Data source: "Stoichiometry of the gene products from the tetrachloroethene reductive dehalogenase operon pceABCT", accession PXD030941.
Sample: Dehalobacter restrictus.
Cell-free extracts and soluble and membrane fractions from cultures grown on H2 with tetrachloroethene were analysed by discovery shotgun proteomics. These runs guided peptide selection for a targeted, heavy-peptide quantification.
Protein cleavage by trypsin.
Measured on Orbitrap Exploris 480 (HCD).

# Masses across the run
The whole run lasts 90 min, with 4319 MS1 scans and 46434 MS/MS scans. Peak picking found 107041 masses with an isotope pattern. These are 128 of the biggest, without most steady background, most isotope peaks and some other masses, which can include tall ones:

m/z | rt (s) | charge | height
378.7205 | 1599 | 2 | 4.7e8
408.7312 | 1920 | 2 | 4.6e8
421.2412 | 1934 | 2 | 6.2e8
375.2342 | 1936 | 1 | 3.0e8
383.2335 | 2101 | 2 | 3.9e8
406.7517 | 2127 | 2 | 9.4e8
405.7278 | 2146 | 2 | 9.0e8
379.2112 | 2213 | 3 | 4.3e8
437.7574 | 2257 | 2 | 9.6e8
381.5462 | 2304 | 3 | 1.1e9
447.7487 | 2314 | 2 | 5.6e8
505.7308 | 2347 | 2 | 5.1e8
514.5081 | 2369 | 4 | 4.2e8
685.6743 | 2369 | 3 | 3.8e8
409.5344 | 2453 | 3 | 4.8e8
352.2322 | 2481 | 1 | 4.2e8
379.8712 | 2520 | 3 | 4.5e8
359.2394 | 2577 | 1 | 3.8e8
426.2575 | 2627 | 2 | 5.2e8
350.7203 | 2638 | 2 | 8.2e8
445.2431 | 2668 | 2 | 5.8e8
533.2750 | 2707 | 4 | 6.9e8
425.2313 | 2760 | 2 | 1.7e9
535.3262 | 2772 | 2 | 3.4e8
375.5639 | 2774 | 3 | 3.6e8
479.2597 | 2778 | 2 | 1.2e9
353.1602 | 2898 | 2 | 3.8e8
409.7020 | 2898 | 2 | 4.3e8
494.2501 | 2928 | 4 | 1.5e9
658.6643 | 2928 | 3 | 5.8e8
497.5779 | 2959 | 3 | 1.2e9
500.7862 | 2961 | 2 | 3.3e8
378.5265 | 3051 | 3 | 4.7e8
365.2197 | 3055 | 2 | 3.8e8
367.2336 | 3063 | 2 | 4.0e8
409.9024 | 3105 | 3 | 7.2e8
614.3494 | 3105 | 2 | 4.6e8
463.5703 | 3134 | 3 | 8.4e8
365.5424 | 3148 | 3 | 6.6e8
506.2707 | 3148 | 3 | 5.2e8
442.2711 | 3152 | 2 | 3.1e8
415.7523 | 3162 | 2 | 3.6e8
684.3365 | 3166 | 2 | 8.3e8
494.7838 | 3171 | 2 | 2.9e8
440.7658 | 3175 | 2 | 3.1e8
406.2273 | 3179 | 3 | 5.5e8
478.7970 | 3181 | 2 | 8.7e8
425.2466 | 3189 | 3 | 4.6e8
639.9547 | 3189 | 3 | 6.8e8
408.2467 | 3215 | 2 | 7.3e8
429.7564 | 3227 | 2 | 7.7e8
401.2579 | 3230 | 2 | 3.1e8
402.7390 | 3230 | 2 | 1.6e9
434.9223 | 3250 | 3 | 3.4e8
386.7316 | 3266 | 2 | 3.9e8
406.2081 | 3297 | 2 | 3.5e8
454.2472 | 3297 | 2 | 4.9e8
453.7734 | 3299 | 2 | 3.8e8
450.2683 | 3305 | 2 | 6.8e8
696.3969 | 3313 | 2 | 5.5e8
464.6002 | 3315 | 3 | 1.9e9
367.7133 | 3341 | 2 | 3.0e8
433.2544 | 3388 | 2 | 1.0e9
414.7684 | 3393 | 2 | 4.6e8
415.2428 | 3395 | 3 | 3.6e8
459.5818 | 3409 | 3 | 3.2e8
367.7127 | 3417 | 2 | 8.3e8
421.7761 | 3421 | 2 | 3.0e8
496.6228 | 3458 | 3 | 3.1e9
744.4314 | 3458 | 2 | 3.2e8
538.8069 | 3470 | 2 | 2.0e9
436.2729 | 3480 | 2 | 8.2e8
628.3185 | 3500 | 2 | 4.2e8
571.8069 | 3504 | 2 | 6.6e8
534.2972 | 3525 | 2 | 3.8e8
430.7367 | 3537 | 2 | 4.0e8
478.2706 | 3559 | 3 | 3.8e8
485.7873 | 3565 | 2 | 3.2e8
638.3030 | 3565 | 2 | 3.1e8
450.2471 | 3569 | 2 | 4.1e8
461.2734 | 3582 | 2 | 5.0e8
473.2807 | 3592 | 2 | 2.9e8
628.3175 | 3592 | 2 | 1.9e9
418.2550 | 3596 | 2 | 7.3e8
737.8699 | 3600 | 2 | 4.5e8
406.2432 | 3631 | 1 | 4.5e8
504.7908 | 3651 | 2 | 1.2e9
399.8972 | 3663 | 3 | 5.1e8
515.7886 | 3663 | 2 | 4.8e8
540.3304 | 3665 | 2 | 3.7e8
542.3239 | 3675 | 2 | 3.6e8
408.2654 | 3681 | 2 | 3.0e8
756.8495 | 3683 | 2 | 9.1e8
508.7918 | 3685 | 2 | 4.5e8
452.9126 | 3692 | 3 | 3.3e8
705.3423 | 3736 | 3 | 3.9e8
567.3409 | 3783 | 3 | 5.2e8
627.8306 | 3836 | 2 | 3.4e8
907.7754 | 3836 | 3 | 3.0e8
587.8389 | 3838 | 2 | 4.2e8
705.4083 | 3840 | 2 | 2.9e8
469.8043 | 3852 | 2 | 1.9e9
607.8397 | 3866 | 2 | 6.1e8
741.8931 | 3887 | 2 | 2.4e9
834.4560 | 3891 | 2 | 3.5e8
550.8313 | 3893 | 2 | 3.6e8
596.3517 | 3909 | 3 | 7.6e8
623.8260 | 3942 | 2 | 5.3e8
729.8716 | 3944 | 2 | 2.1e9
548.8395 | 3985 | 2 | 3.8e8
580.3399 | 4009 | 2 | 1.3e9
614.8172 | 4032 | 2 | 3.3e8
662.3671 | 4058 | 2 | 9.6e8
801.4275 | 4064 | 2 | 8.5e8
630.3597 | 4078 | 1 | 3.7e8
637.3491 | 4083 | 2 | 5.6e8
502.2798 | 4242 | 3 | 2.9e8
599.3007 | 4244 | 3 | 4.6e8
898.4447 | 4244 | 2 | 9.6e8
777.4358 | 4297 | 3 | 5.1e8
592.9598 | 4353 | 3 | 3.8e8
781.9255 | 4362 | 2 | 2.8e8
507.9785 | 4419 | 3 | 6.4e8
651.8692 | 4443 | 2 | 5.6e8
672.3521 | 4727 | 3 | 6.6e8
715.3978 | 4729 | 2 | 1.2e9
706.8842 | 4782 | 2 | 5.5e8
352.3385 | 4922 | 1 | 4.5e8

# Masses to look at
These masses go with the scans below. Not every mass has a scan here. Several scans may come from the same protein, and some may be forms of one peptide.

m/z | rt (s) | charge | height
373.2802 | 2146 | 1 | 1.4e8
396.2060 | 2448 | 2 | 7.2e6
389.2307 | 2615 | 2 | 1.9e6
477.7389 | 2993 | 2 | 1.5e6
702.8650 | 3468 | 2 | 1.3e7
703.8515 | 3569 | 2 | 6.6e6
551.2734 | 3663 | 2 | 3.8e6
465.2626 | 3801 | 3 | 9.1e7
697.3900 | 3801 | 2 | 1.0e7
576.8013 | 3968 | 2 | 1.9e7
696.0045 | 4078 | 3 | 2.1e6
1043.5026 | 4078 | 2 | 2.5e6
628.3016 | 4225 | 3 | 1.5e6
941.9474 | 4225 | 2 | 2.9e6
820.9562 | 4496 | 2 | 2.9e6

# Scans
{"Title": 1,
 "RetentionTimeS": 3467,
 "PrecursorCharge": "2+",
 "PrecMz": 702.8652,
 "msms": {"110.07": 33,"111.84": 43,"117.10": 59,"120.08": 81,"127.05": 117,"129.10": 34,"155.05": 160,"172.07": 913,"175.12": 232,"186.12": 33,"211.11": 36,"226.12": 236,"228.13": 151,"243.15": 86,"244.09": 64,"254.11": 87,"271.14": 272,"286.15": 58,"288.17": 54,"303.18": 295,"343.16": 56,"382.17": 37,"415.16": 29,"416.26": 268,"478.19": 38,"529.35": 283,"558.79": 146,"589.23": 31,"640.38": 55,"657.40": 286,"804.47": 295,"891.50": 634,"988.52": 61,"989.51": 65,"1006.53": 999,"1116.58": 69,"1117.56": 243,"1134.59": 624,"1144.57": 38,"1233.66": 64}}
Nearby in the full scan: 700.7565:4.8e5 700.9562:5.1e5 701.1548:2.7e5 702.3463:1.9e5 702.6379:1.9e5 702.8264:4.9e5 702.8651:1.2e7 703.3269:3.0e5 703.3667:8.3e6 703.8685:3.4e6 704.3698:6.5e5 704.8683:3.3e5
Fragment ions: 175.12 (y1) | 303.18 (y2) | 416.26 (y3) | 529.35 (y4) | 657.40 (y5) | 804.47 (y6) | 891.50 (y7) | 1006.53 (y8) | 1134.59 (y9) | 1233.66 (y10) | 172.07 (b2) | 271.14 (b3) | 286.15 (y2-17) | 640.38 (y5-17) | 988.52 (y8-18) | 989.51 (y8-17) | 1116.58 (y9-18) | 1117.56 (y9-17) | 558.79 (y9-18^2) | 155.05 (b2-17) | 254.11 (b3-17) | 382.17 (b4-17) | 243.15 (a3) | 228.13 (internal VQ) | 244.09 (internal QD) | 343.16 (internal VQD) | 478.19 (internal QDSF) | 120.08 (imm. F)
Likeliest peptide: GNVQDSFQLIQR
Estimated probability: 99%
Alternatives: none in contention
From: Methionine--tRNA ligase (metG, A0A857DEP2)

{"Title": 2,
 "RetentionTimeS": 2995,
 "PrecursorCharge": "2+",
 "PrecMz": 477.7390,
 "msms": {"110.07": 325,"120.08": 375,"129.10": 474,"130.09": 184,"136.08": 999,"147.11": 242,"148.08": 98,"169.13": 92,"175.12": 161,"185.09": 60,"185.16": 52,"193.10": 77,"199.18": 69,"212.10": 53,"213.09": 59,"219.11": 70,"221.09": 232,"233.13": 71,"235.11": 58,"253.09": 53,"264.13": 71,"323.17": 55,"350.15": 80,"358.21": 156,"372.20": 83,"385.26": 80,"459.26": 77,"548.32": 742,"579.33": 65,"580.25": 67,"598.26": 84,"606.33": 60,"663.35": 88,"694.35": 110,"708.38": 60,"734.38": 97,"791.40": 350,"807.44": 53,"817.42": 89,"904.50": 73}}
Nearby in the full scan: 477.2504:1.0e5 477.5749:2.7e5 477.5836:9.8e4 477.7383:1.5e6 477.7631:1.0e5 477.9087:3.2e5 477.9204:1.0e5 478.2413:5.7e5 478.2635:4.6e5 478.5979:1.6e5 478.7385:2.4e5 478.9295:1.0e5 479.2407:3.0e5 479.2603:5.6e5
Fragment ions: 548.32 (y4) | 663.35 (y5) | 734.38 (y6) | 791.40 (y7) | 221.09 (b2) | 323.17 (y5-18^2) | 193.10 (a2) | 264.13 (a3) | 185.09 (internal DP-28) | 213.09 (internal DP) | 136.08 (imm. Y)
Likeliest peptide: YGADPIRY
Estimated probability: 98%
Alternatives: none in contention
From: Methionine--tRNA ligase (metG, A0A857DEP2)

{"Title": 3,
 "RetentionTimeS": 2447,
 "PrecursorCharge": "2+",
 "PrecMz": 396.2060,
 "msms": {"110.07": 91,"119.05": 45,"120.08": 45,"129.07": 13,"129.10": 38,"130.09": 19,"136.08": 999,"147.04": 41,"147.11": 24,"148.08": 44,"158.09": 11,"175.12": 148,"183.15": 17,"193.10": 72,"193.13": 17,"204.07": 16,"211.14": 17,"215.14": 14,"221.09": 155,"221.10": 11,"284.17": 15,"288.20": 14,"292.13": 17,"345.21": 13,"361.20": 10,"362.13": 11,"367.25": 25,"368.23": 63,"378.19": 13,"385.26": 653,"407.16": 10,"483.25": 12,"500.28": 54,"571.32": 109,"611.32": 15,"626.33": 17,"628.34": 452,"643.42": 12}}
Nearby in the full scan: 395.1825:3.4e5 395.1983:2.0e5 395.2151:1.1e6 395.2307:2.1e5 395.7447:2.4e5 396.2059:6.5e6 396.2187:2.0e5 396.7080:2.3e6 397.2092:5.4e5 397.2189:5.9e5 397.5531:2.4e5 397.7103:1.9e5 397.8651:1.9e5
Compared with scan 2, the neutral mass is about 163.07 Da lighter. Recurring here: scan 2's b2. Shifted by that mass: scan 2's y4 to 385.26 (y3 here), y5 to 500.28 (y4 here), y6 to 571.32 (y5 here), y7 to 628.34 (y6 here).
Fragment ions: 175.12 (y1) | 288.20 (y2) | 385.26 (y3) | 500.28 (y4) | 571.32 (y5) | 628.34 (y6) | 221.09 (b2) | 292.13 (b3) | 407.16 (b4) | 158.09 (y1-17) | 367.25 (y3-18) | 368.23 (y3-17) | 483.25 (y4-17) | 611.32 (y6-17) | 193.10 (a2) | 129.07 (internal GA) | 183.15 (internal PI-28) | 211.14 (internal PI) | 136.08 (imm. Y)
Likeliest peptide: YGADPIR
Estimated probability: 99%
Alternatives: none in contention
From: Methionine--tRNA ligase (metG, A0A857DEP2)

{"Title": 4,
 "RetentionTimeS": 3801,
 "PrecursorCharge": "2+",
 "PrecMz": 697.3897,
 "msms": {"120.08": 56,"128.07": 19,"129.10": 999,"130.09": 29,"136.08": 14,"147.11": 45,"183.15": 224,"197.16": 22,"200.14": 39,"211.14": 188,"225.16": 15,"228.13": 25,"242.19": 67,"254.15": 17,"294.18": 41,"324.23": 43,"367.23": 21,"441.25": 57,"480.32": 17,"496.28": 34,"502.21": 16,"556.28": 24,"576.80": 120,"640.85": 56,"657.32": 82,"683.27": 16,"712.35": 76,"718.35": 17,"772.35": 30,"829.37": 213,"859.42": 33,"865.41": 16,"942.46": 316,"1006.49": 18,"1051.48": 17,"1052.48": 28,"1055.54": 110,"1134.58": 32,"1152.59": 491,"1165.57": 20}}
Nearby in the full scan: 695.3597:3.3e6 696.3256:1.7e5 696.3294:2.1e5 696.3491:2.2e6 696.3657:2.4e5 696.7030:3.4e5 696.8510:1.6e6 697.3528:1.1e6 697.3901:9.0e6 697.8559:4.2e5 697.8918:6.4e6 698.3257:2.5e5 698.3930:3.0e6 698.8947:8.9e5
Fragment ions: 147.11 (y1) | 294.18 (y2) | 441.25 (y3) | 556.28 (y4) | 657.32 (y5) | 772.35 (y6) | 829.37 (y7) | 942.46 (y8) | 1055.54 (y9) | 1152.59 (y10) | 576.80 (y10^2) | 640.85 (y11^2) | 242.19 (b2) | 129.10 (y1-18) | 130.09 (y1-17) | 1134.58 (y10-18) | 225.16 (b2-17) | 183.15 (internal PL-28) | 211.14 (internal PL) | 324.23 (internal PLL) | 496.28 (internal PLLGD) | 120.08 (imm. F)
Likeliest peptide: IKPLLGDTDFFK
Estimated probability: 99%
Alternatives: none in contention
From: Methionine--tRNA ligase (metG, A0A857DEP2)

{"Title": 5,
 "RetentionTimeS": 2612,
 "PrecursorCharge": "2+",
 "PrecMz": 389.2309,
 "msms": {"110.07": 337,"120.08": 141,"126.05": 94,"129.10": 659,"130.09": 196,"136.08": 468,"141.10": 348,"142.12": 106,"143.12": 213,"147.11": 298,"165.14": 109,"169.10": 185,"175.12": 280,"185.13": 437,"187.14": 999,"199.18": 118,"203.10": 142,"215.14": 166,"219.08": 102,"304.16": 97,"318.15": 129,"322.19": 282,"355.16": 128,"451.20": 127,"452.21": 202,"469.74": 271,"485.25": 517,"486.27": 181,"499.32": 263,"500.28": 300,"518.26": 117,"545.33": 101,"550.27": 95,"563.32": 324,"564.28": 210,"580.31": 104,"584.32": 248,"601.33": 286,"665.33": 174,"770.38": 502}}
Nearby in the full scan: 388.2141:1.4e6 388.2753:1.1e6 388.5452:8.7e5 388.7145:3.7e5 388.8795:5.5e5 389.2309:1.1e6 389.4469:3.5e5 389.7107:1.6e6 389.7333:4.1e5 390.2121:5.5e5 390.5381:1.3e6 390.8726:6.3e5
Fragment ions: 147.11 (y1) | 563.32 (y5) | 215.14 (b2) | 129.10 (y1-18) | 130.09 (y1-17) | 499.32 (y5-64) | 187.14 (a2)
Likeliest peptide: TLAM(ox)VVK
Estimated probability: 85%
Alternatives: none in contention
From: Methionine--tRNA ligase (metG, A0A857DEP2)

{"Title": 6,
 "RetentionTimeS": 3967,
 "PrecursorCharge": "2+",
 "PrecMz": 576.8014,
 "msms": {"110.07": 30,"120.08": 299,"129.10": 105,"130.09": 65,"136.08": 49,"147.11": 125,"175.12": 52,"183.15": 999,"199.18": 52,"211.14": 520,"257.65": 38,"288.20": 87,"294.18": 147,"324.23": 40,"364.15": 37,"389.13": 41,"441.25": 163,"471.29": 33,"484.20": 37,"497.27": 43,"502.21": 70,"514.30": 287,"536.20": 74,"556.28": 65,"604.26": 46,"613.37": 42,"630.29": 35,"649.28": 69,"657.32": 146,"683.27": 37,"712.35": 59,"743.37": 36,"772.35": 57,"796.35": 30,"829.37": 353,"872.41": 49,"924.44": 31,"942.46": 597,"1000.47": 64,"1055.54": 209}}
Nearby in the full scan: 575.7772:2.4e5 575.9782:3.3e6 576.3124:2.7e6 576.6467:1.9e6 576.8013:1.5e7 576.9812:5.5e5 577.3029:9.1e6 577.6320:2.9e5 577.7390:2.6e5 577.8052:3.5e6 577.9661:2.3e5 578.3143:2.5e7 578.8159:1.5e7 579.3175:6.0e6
Against scan 4, this peptide measures about 241.18 Da lighter. Recurring here: scan 4's y2, y3, y4, y5, y6, y7, y8 and y9.
Fragment ions: 147.11 (y1) | 294.18 (y2) | 441.25 (y3) | 556.28 (y4) | 657.32 (y5) | 772.35 (y6) | 829.37 (y7) | 942.46 (y8) | 1055.54 (y9) | 211.14 (b2) | 324.23 (b3) | 712.35 (b7) | 129.10 (y1-18) | 130.09 (y1-17) | 924.44 (y8-18) | 183.15 (a2) | 364.15 (internal TDF) | 389.13 (internal GDTD) | 120.08 (imm. F)
Likeliest peptide: PLLGDTDFFK
Estimated probability: 99%
Alternatives: none in contention
From: Methionine--tRNA ligase (metG, A0A857DEP2)

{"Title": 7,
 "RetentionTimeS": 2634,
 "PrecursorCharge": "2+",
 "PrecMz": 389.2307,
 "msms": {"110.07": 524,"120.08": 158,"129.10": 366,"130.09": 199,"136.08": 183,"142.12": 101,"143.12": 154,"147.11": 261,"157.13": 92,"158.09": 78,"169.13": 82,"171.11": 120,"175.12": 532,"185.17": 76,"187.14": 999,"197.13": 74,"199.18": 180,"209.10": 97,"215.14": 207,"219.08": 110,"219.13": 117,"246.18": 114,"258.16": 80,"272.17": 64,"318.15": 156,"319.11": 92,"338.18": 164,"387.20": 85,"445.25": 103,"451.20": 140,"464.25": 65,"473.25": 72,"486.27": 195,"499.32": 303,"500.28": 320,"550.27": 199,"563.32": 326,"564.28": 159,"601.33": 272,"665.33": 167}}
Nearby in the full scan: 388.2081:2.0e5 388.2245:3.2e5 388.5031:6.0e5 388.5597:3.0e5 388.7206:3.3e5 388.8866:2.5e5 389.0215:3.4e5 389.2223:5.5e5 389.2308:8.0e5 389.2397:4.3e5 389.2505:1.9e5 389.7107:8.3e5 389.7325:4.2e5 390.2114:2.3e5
Same precursor as scan 5 and at about the same time. Recurring here: scan 5's b2, y1 and y5.
Fragment ions: 147.11 (y1) | 246.18 (y2) | 563.32 (y5) | 215.14 (b2) | 129.10 (y1-18) | 130.09 (y1-17) | 499.32 (y5-64) | 197.13 (b2-18) | 187.14 (a2) | 318.15 (internal AM(ox)V)
Likeliest peptide: TLAM(ox)VVK
Estimated probability: 95%
Alternatives: none in contention
From: Methionine--tRNA ligase (metG, A0A857DEP2)

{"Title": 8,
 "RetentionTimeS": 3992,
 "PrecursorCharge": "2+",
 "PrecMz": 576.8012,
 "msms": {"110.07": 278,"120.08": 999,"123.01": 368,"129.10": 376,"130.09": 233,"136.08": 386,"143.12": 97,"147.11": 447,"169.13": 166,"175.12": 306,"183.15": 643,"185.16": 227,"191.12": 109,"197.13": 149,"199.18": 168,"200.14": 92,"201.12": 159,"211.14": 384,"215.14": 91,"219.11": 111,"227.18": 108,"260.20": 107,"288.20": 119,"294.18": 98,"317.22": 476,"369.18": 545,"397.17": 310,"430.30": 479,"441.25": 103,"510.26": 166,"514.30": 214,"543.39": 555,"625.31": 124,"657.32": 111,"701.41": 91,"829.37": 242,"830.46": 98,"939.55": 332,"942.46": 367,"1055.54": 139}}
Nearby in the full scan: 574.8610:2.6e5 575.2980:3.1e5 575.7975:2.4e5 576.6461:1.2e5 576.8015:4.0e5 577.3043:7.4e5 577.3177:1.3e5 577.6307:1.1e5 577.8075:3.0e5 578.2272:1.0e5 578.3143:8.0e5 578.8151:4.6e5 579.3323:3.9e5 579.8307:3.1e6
Same precursor as scan 6 and at about the same time. Shared peaks include that scan's b2, y1, y2, y3, y5, y7, y8 and y9.
Fragment ions: 147.11 (y1) | 294.18 (y2) | 441.25 (y3) | 657.32 (y5) | 829.37 (y7) | 942.46 (y8) | 1055.54 (y9) | 211.14 (b2) | 129.10 (y1-18) | 130.09 (y1-17) | 183.15 (a2) | 120.08 (imm. F)
Likeliest peptide: PLLGDTDFFK
Estimated probability: 99%
Alternatives: none in contention
From: Methionine--tRNA ligase (metG, A0A857DEP2)

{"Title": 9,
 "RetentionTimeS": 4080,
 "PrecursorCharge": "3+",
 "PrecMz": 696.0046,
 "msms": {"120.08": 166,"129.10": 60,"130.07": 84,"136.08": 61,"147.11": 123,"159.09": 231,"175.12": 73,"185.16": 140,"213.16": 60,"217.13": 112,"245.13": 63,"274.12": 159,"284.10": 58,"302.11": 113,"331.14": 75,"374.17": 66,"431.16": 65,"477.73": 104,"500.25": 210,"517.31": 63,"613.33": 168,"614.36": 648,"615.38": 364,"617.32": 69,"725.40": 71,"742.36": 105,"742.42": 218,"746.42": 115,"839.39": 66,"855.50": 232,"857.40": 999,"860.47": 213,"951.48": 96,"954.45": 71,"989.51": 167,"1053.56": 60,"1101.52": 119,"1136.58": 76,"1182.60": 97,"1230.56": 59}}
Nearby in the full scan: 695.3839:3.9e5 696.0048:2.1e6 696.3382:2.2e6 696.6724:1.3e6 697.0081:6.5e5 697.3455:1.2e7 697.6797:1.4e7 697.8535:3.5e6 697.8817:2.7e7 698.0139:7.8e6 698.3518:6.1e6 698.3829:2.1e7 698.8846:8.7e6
Fragment ions: 175.12 (y1) | 517.31 (y5) | 614.36 (y6) | 742.42 (y7) | 855.50 (y8) | 302.11 (b2) | 431.16 (b3) | 725.40 (y7-17) | 284.10 (b2-18) | 274.12 (a2) | 159.09 (imm. W)
Likeliest peptide: DWEQADSWNVIQPGTAIR
Estimated probability: 90%
Alternatives: none in contention
From: Methionine--tRNA ligase (metG, A0A857DEP2)

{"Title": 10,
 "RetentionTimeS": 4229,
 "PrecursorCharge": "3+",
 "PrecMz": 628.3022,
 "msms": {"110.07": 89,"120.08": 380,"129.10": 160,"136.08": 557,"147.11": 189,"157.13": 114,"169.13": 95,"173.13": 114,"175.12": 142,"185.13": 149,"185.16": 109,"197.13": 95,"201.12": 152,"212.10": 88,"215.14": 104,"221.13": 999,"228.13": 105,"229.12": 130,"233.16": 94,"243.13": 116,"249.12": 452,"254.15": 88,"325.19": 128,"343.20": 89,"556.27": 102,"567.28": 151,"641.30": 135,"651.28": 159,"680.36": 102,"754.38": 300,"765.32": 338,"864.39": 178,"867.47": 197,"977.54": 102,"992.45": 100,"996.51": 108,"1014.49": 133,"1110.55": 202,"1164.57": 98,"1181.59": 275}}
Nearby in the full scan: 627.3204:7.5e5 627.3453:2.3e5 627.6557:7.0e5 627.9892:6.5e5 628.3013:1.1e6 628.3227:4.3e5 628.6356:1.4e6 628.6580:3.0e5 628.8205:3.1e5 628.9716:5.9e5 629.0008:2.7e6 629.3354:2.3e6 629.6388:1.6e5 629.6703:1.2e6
Fragment ions: 175.12 (y1) | 651.28 (y5) | 765.32 (y6) | 864.39 (y7) | 992.45 (y8) | 229.12 (b2) | 201.12 (a2) | 136.08 (imm. Y)
Likeliest peptide: IDVSAYLEQVNSEMER
Estimated probability: 90%
Alternatives: none in contention
From: Methionine--tRNA ligase (metG, A0A857DEP2)

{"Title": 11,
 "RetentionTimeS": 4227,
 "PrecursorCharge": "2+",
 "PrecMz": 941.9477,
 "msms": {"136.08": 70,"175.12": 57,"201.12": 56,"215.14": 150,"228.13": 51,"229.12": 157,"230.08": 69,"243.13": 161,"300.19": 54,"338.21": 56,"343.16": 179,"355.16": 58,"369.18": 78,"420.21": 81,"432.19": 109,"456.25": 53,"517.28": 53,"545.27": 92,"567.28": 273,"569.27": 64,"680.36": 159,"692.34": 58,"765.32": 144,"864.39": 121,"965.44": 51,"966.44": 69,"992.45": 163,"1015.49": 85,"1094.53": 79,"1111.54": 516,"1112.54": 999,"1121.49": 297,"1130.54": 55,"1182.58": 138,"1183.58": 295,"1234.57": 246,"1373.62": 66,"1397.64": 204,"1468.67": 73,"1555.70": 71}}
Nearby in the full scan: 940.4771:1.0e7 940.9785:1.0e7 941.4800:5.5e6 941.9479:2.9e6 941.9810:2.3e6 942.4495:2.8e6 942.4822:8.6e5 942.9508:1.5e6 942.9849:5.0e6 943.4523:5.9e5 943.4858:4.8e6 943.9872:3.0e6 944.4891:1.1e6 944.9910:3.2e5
Same neutral mass as scan 10, in a different charge state and at about the same time. The peaks in common include that scan's b2, y1, y6, y7 and y8.
Fragment ions: 175.12 (y1) | 765.32 (y6) | 864.39 (y7) | 992.45 (y8) | 1121.49 (y9) | 1234.57 (y10) | 1397.64 (y11) | 1468.67 (y12) | 1555.70 (y13) | 229.12 (b2) | 201.12 (a2) | 300.19 (a3) | 136.08 (imm. Y)
Likeliest peptide: IDVSAYLEQVNSEMER
Estimated probability: 99%
Alternatives: none in contention
From: Methionine--tRNA ligase (metG, A0A857DEP2)

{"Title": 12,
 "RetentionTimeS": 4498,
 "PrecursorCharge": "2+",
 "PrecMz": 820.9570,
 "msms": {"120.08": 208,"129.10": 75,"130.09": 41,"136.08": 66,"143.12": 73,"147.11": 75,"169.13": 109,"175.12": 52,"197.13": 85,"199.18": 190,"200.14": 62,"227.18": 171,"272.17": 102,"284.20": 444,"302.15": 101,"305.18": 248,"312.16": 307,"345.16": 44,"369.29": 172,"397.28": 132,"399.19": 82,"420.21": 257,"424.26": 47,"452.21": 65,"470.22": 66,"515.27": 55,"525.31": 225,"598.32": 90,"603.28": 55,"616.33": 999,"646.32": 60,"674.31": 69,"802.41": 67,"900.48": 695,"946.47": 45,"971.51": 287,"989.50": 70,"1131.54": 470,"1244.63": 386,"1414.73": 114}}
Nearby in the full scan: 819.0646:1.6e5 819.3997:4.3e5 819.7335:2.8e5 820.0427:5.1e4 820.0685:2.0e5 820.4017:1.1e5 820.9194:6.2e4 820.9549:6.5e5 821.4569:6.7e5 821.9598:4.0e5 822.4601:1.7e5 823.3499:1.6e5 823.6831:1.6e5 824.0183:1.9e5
Fragment ions: 175.12 (y1) | 272.17 (y2) | 525.31 (y5) | 900.48 (y8) | 971.51 (y9) | 1131.54 (y10) | 1244.63 (y11) | 1414.73 (y13) | 227.18 (b2) | 284.20 (b3) | 397.28 (b4) | 199.18 (a2) | 369.29 (a4) | 169.13 (internal VP-28) | 197.13 (internal VP) | 345.16 (internal LC(cam)A) | 120.08 (imm. F)
Likeliest peptide: ILGILC(cam)APFMPGVPR
Estimated probability: 99%
Alternatives: none in contention
From: Methionine--tRNA ligase (metG, A0A857DEP2)

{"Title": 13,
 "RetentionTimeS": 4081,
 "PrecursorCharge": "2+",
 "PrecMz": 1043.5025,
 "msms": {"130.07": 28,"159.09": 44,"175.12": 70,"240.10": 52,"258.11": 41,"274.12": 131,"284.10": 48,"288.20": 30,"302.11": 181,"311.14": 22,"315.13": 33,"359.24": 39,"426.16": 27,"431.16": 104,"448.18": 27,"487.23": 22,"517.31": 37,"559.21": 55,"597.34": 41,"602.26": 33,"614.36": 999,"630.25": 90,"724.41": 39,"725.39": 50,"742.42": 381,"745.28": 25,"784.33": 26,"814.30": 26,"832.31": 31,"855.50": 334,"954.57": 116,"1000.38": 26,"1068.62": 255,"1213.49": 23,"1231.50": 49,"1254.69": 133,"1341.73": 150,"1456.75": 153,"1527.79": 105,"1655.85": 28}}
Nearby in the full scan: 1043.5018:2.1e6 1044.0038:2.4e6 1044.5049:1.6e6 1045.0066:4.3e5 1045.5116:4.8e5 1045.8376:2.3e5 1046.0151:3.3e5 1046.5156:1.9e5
The same neutral mass as scan 9, at another charge and at about the same time. Recurring here: that scan's b2, b3, y1, y5, y6, y7 and y8.
Fragment ions: 175.12 (y1) | 288.20 (y2) | 359.24 (y3) | 517.31 (y5) | 614.36 (y6) | 742.42 (y7) | 855.50 (y8) | 954.57 (y9) | 1068.62 (y10) | 1254.69 (y11) | 1341.73 (y12) | 1456.75 (y13) | 1527.79 (y14) | 1655.85 (y15) | 302.11 (b2) | 431.16 (b3) | 559.21 (b4) | 630.25 (b5) | 745.28 (b6) | 832.31 (b7) | 1231.50 (b10) | 597.34 (y6-17) | 724.41 (y7-18) | 725.39 (y7-17) | 284.10 (b2-18) | 814.30 (b7-18) | 1000.38 (b8-18) | 1213.49 (b10-18) | 274.12 (a2) | 602.26 (a5) | 240.10 (internal EQ-18) | 258.11 (internal EQ) | 315.13 (internal QAD) | 487.23 (internal SWNV) | 159.09 (imm. W)
Likeliest peptide: DWEQADSWNVIQPGTAIR
Estimated probability: 99%
Alternatives: none in contention
From: Methionine--tRNA ligase (metG, A0A857DEP2)

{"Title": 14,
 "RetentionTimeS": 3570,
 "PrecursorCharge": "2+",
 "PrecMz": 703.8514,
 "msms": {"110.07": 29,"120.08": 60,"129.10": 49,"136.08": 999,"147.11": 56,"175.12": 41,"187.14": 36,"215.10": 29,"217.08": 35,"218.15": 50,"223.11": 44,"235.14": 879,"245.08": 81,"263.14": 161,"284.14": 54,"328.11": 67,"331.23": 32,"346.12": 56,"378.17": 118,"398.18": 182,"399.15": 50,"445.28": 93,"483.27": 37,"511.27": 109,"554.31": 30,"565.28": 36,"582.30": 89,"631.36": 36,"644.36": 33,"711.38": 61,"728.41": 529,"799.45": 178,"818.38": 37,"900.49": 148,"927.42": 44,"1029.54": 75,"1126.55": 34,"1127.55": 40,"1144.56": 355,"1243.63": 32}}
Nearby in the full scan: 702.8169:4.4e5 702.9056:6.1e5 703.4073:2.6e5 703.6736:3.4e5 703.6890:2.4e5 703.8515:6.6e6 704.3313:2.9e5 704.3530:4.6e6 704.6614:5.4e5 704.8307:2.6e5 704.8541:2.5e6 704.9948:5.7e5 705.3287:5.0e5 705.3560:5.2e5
Fragment ions: 147.11 (y1) | 218.15 (y2) | 331.23 (y3) | 445.28 (y4) | 631.36 (y5) | 728.41 (y6) | 799.45 (y7) | 900.49 (y8) | 1029.54 (y9) | 1144.56 (y10) | 1243.63 (y11) | 263.14 (b2) | 378.17 (b3) | 129.10 (y1-18) | 711.38 (y6-17) | 1126.55 (y10-18) | 1127.55 (y10-17) | 235.14 (a2) | 215.10 (internal VD) | 217.08 (internal DE-28) | 245.08 (internal DE) | 284.14 (internal PW) | 328.11 (internal DET-18) | 346.12 (internal DET) | 398.18 (internal PWN) | 511.27 (internal PWNL) | 582.30 (internal PWNLA) | 136.08 (imm. Y)
Likeliest peptide: YVDETAPWNLAK
Estimated probability: 99%
Alternatives: none in contention
From: Methionine--tRNA ligase (metG, A0A857DEP2)

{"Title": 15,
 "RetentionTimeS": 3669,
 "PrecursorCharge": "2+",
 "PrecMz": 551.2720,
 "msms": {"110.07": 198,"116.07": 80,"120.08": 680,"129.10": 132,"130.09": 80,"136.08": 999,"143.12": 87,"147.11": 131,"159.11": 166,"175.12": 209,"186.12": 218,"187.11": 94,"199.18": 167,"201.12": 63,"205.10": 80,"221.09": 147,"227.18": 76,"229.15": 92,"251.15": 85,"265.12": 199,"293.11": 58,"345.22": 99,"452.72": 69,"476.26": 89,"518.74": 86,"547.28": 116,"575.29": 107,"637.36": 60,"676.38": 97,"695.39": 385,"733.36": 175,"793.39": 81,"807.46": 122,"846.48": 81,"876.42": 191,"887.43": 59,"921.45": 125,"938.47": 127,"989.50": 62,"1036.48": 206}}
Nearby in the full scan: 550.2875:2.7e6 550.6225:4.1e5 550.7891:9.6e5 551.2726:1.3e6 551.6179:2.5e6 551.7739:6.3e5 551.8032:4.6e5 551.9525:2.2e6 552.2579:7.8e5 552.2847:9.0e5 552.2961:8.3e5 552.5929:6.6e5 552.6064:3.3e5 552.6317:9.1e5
Against scan 2, this peptide measures about 147.07 Da heavier. Shared peaks include scan 2's b2. Moved by the same mass: that scan's y4 to 695.39 (y5 here), y7 to 938.47 (y8 here).
Fragment ions: 695.39 (y5) | 938.47 (y8) | 221.09 (b2) | 793.39 (y6-17) | 921.45 (y8-17) | 120.08 (imm. F) | 136.08 (imm. Y)
Likeliest peptide: YGADPIRYF
Estimated probability: 65%
Alternatives: none in contention
From: Methionine--tRNA ligase (metG, A0A857DEP2), if the peptide is right

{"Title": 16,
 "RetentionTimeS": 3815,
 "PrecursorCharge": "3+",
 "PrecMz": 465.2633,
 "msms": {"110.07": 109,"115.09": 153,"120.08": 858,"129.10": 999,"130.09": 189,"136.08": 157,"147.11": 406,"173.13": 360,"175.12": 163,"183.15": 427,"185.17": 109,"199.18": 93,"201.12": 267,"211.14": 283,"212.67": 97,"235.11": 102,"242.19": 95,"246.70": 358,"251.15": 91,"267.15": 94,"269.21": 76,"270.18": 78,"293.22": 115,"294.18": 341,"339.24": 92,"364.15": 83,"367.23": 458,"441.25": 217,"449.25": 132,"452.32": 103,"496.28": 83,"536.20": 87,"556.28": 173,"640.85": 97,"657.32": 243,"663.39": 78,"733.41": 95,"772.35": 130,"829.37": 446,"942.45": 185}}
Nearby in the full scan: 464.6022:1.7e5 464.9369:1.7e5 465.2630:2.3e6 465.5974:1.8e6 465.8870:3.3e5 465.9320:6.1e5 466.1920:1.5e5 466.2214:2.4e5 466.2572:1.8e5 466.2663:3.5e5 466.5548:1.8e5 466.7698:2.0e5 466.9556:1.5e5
Same neutral mass as scan 4, in a different charge state and at about the same time. Shared peaks include that scan's y2, y3, y4, y5, y6, y7, y8 and y11^2.
Fragment ions: 147.11 (y1) | 294.18 (y2) | 441.25 (y3) | 556.28 (y4) | 657.32 (y5) | 772.35 (y6) | 829.37 (y7) | 942.45 (y8) | 640.85 (y11^2) | 242.19 (b2) | 339.24 (b3) | 452.32 (b4) | 129.10 (y1-18) | 130.09 (y1-17) | 183.15 (internal PL-28) | 211.14 (internal PL) | 364.15 (internal TDF) | 496.28 (internal PLLGD) | 120.08 (imm. F)
Likeliest peptide: IKPLLGDTDFFK
Estimated probability: 99%
Alternatives: none in contention
From: Methionine--tRNA ligase (metG, A0A857DEP2)

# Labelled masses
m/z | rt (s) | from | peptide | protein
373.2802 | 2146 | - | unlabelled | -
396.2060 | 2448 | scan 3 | YGADPIR | metG
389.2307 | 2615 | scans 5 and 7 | TLAM(ox)VVK | metG
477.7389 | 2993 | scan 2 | YGADPIRY | metG
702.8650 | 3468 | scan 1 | GNVQDSFQLIQR | metG
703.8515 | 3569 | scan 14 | YVDETAPWNLAK | metG
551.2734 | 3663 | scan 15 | YGADPIRYF (uncertain) | metG, if the peptide is right
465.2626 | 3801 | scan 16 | IKPLLGDTDFFK | metG
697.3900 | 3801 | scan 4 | IKPLLGDTDFFK | metG
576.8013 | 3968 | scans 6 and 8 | PLLGDTDFFK | metG
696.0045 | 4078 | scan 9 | DWEQADSWNVIQPGTAIR | metG
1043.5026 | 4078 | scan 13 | DWEQADSWNVIQPGTAIR | metG
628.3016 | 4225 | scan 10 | IDVSAYLEQVNSEMER | metG
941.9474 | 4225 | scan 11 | IDVSAYLEQVNSEMER | metG
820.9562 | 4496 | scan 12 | ILGILC(cam)APFMPGVPR | metG

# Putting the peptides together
- Scans 1, 2, 3, 4, 5, 6, 7, 8, 9, 10, 11, 12, 13, 14 and 16: 10 peptides of Methionine--tRNA ligase (metG, A0A857DEP2). These scans cover residues 301-320, 358-364, 420-431, 452-466, 468-497 and 506-521 of its 665 residues. Scan 15 may belong here too.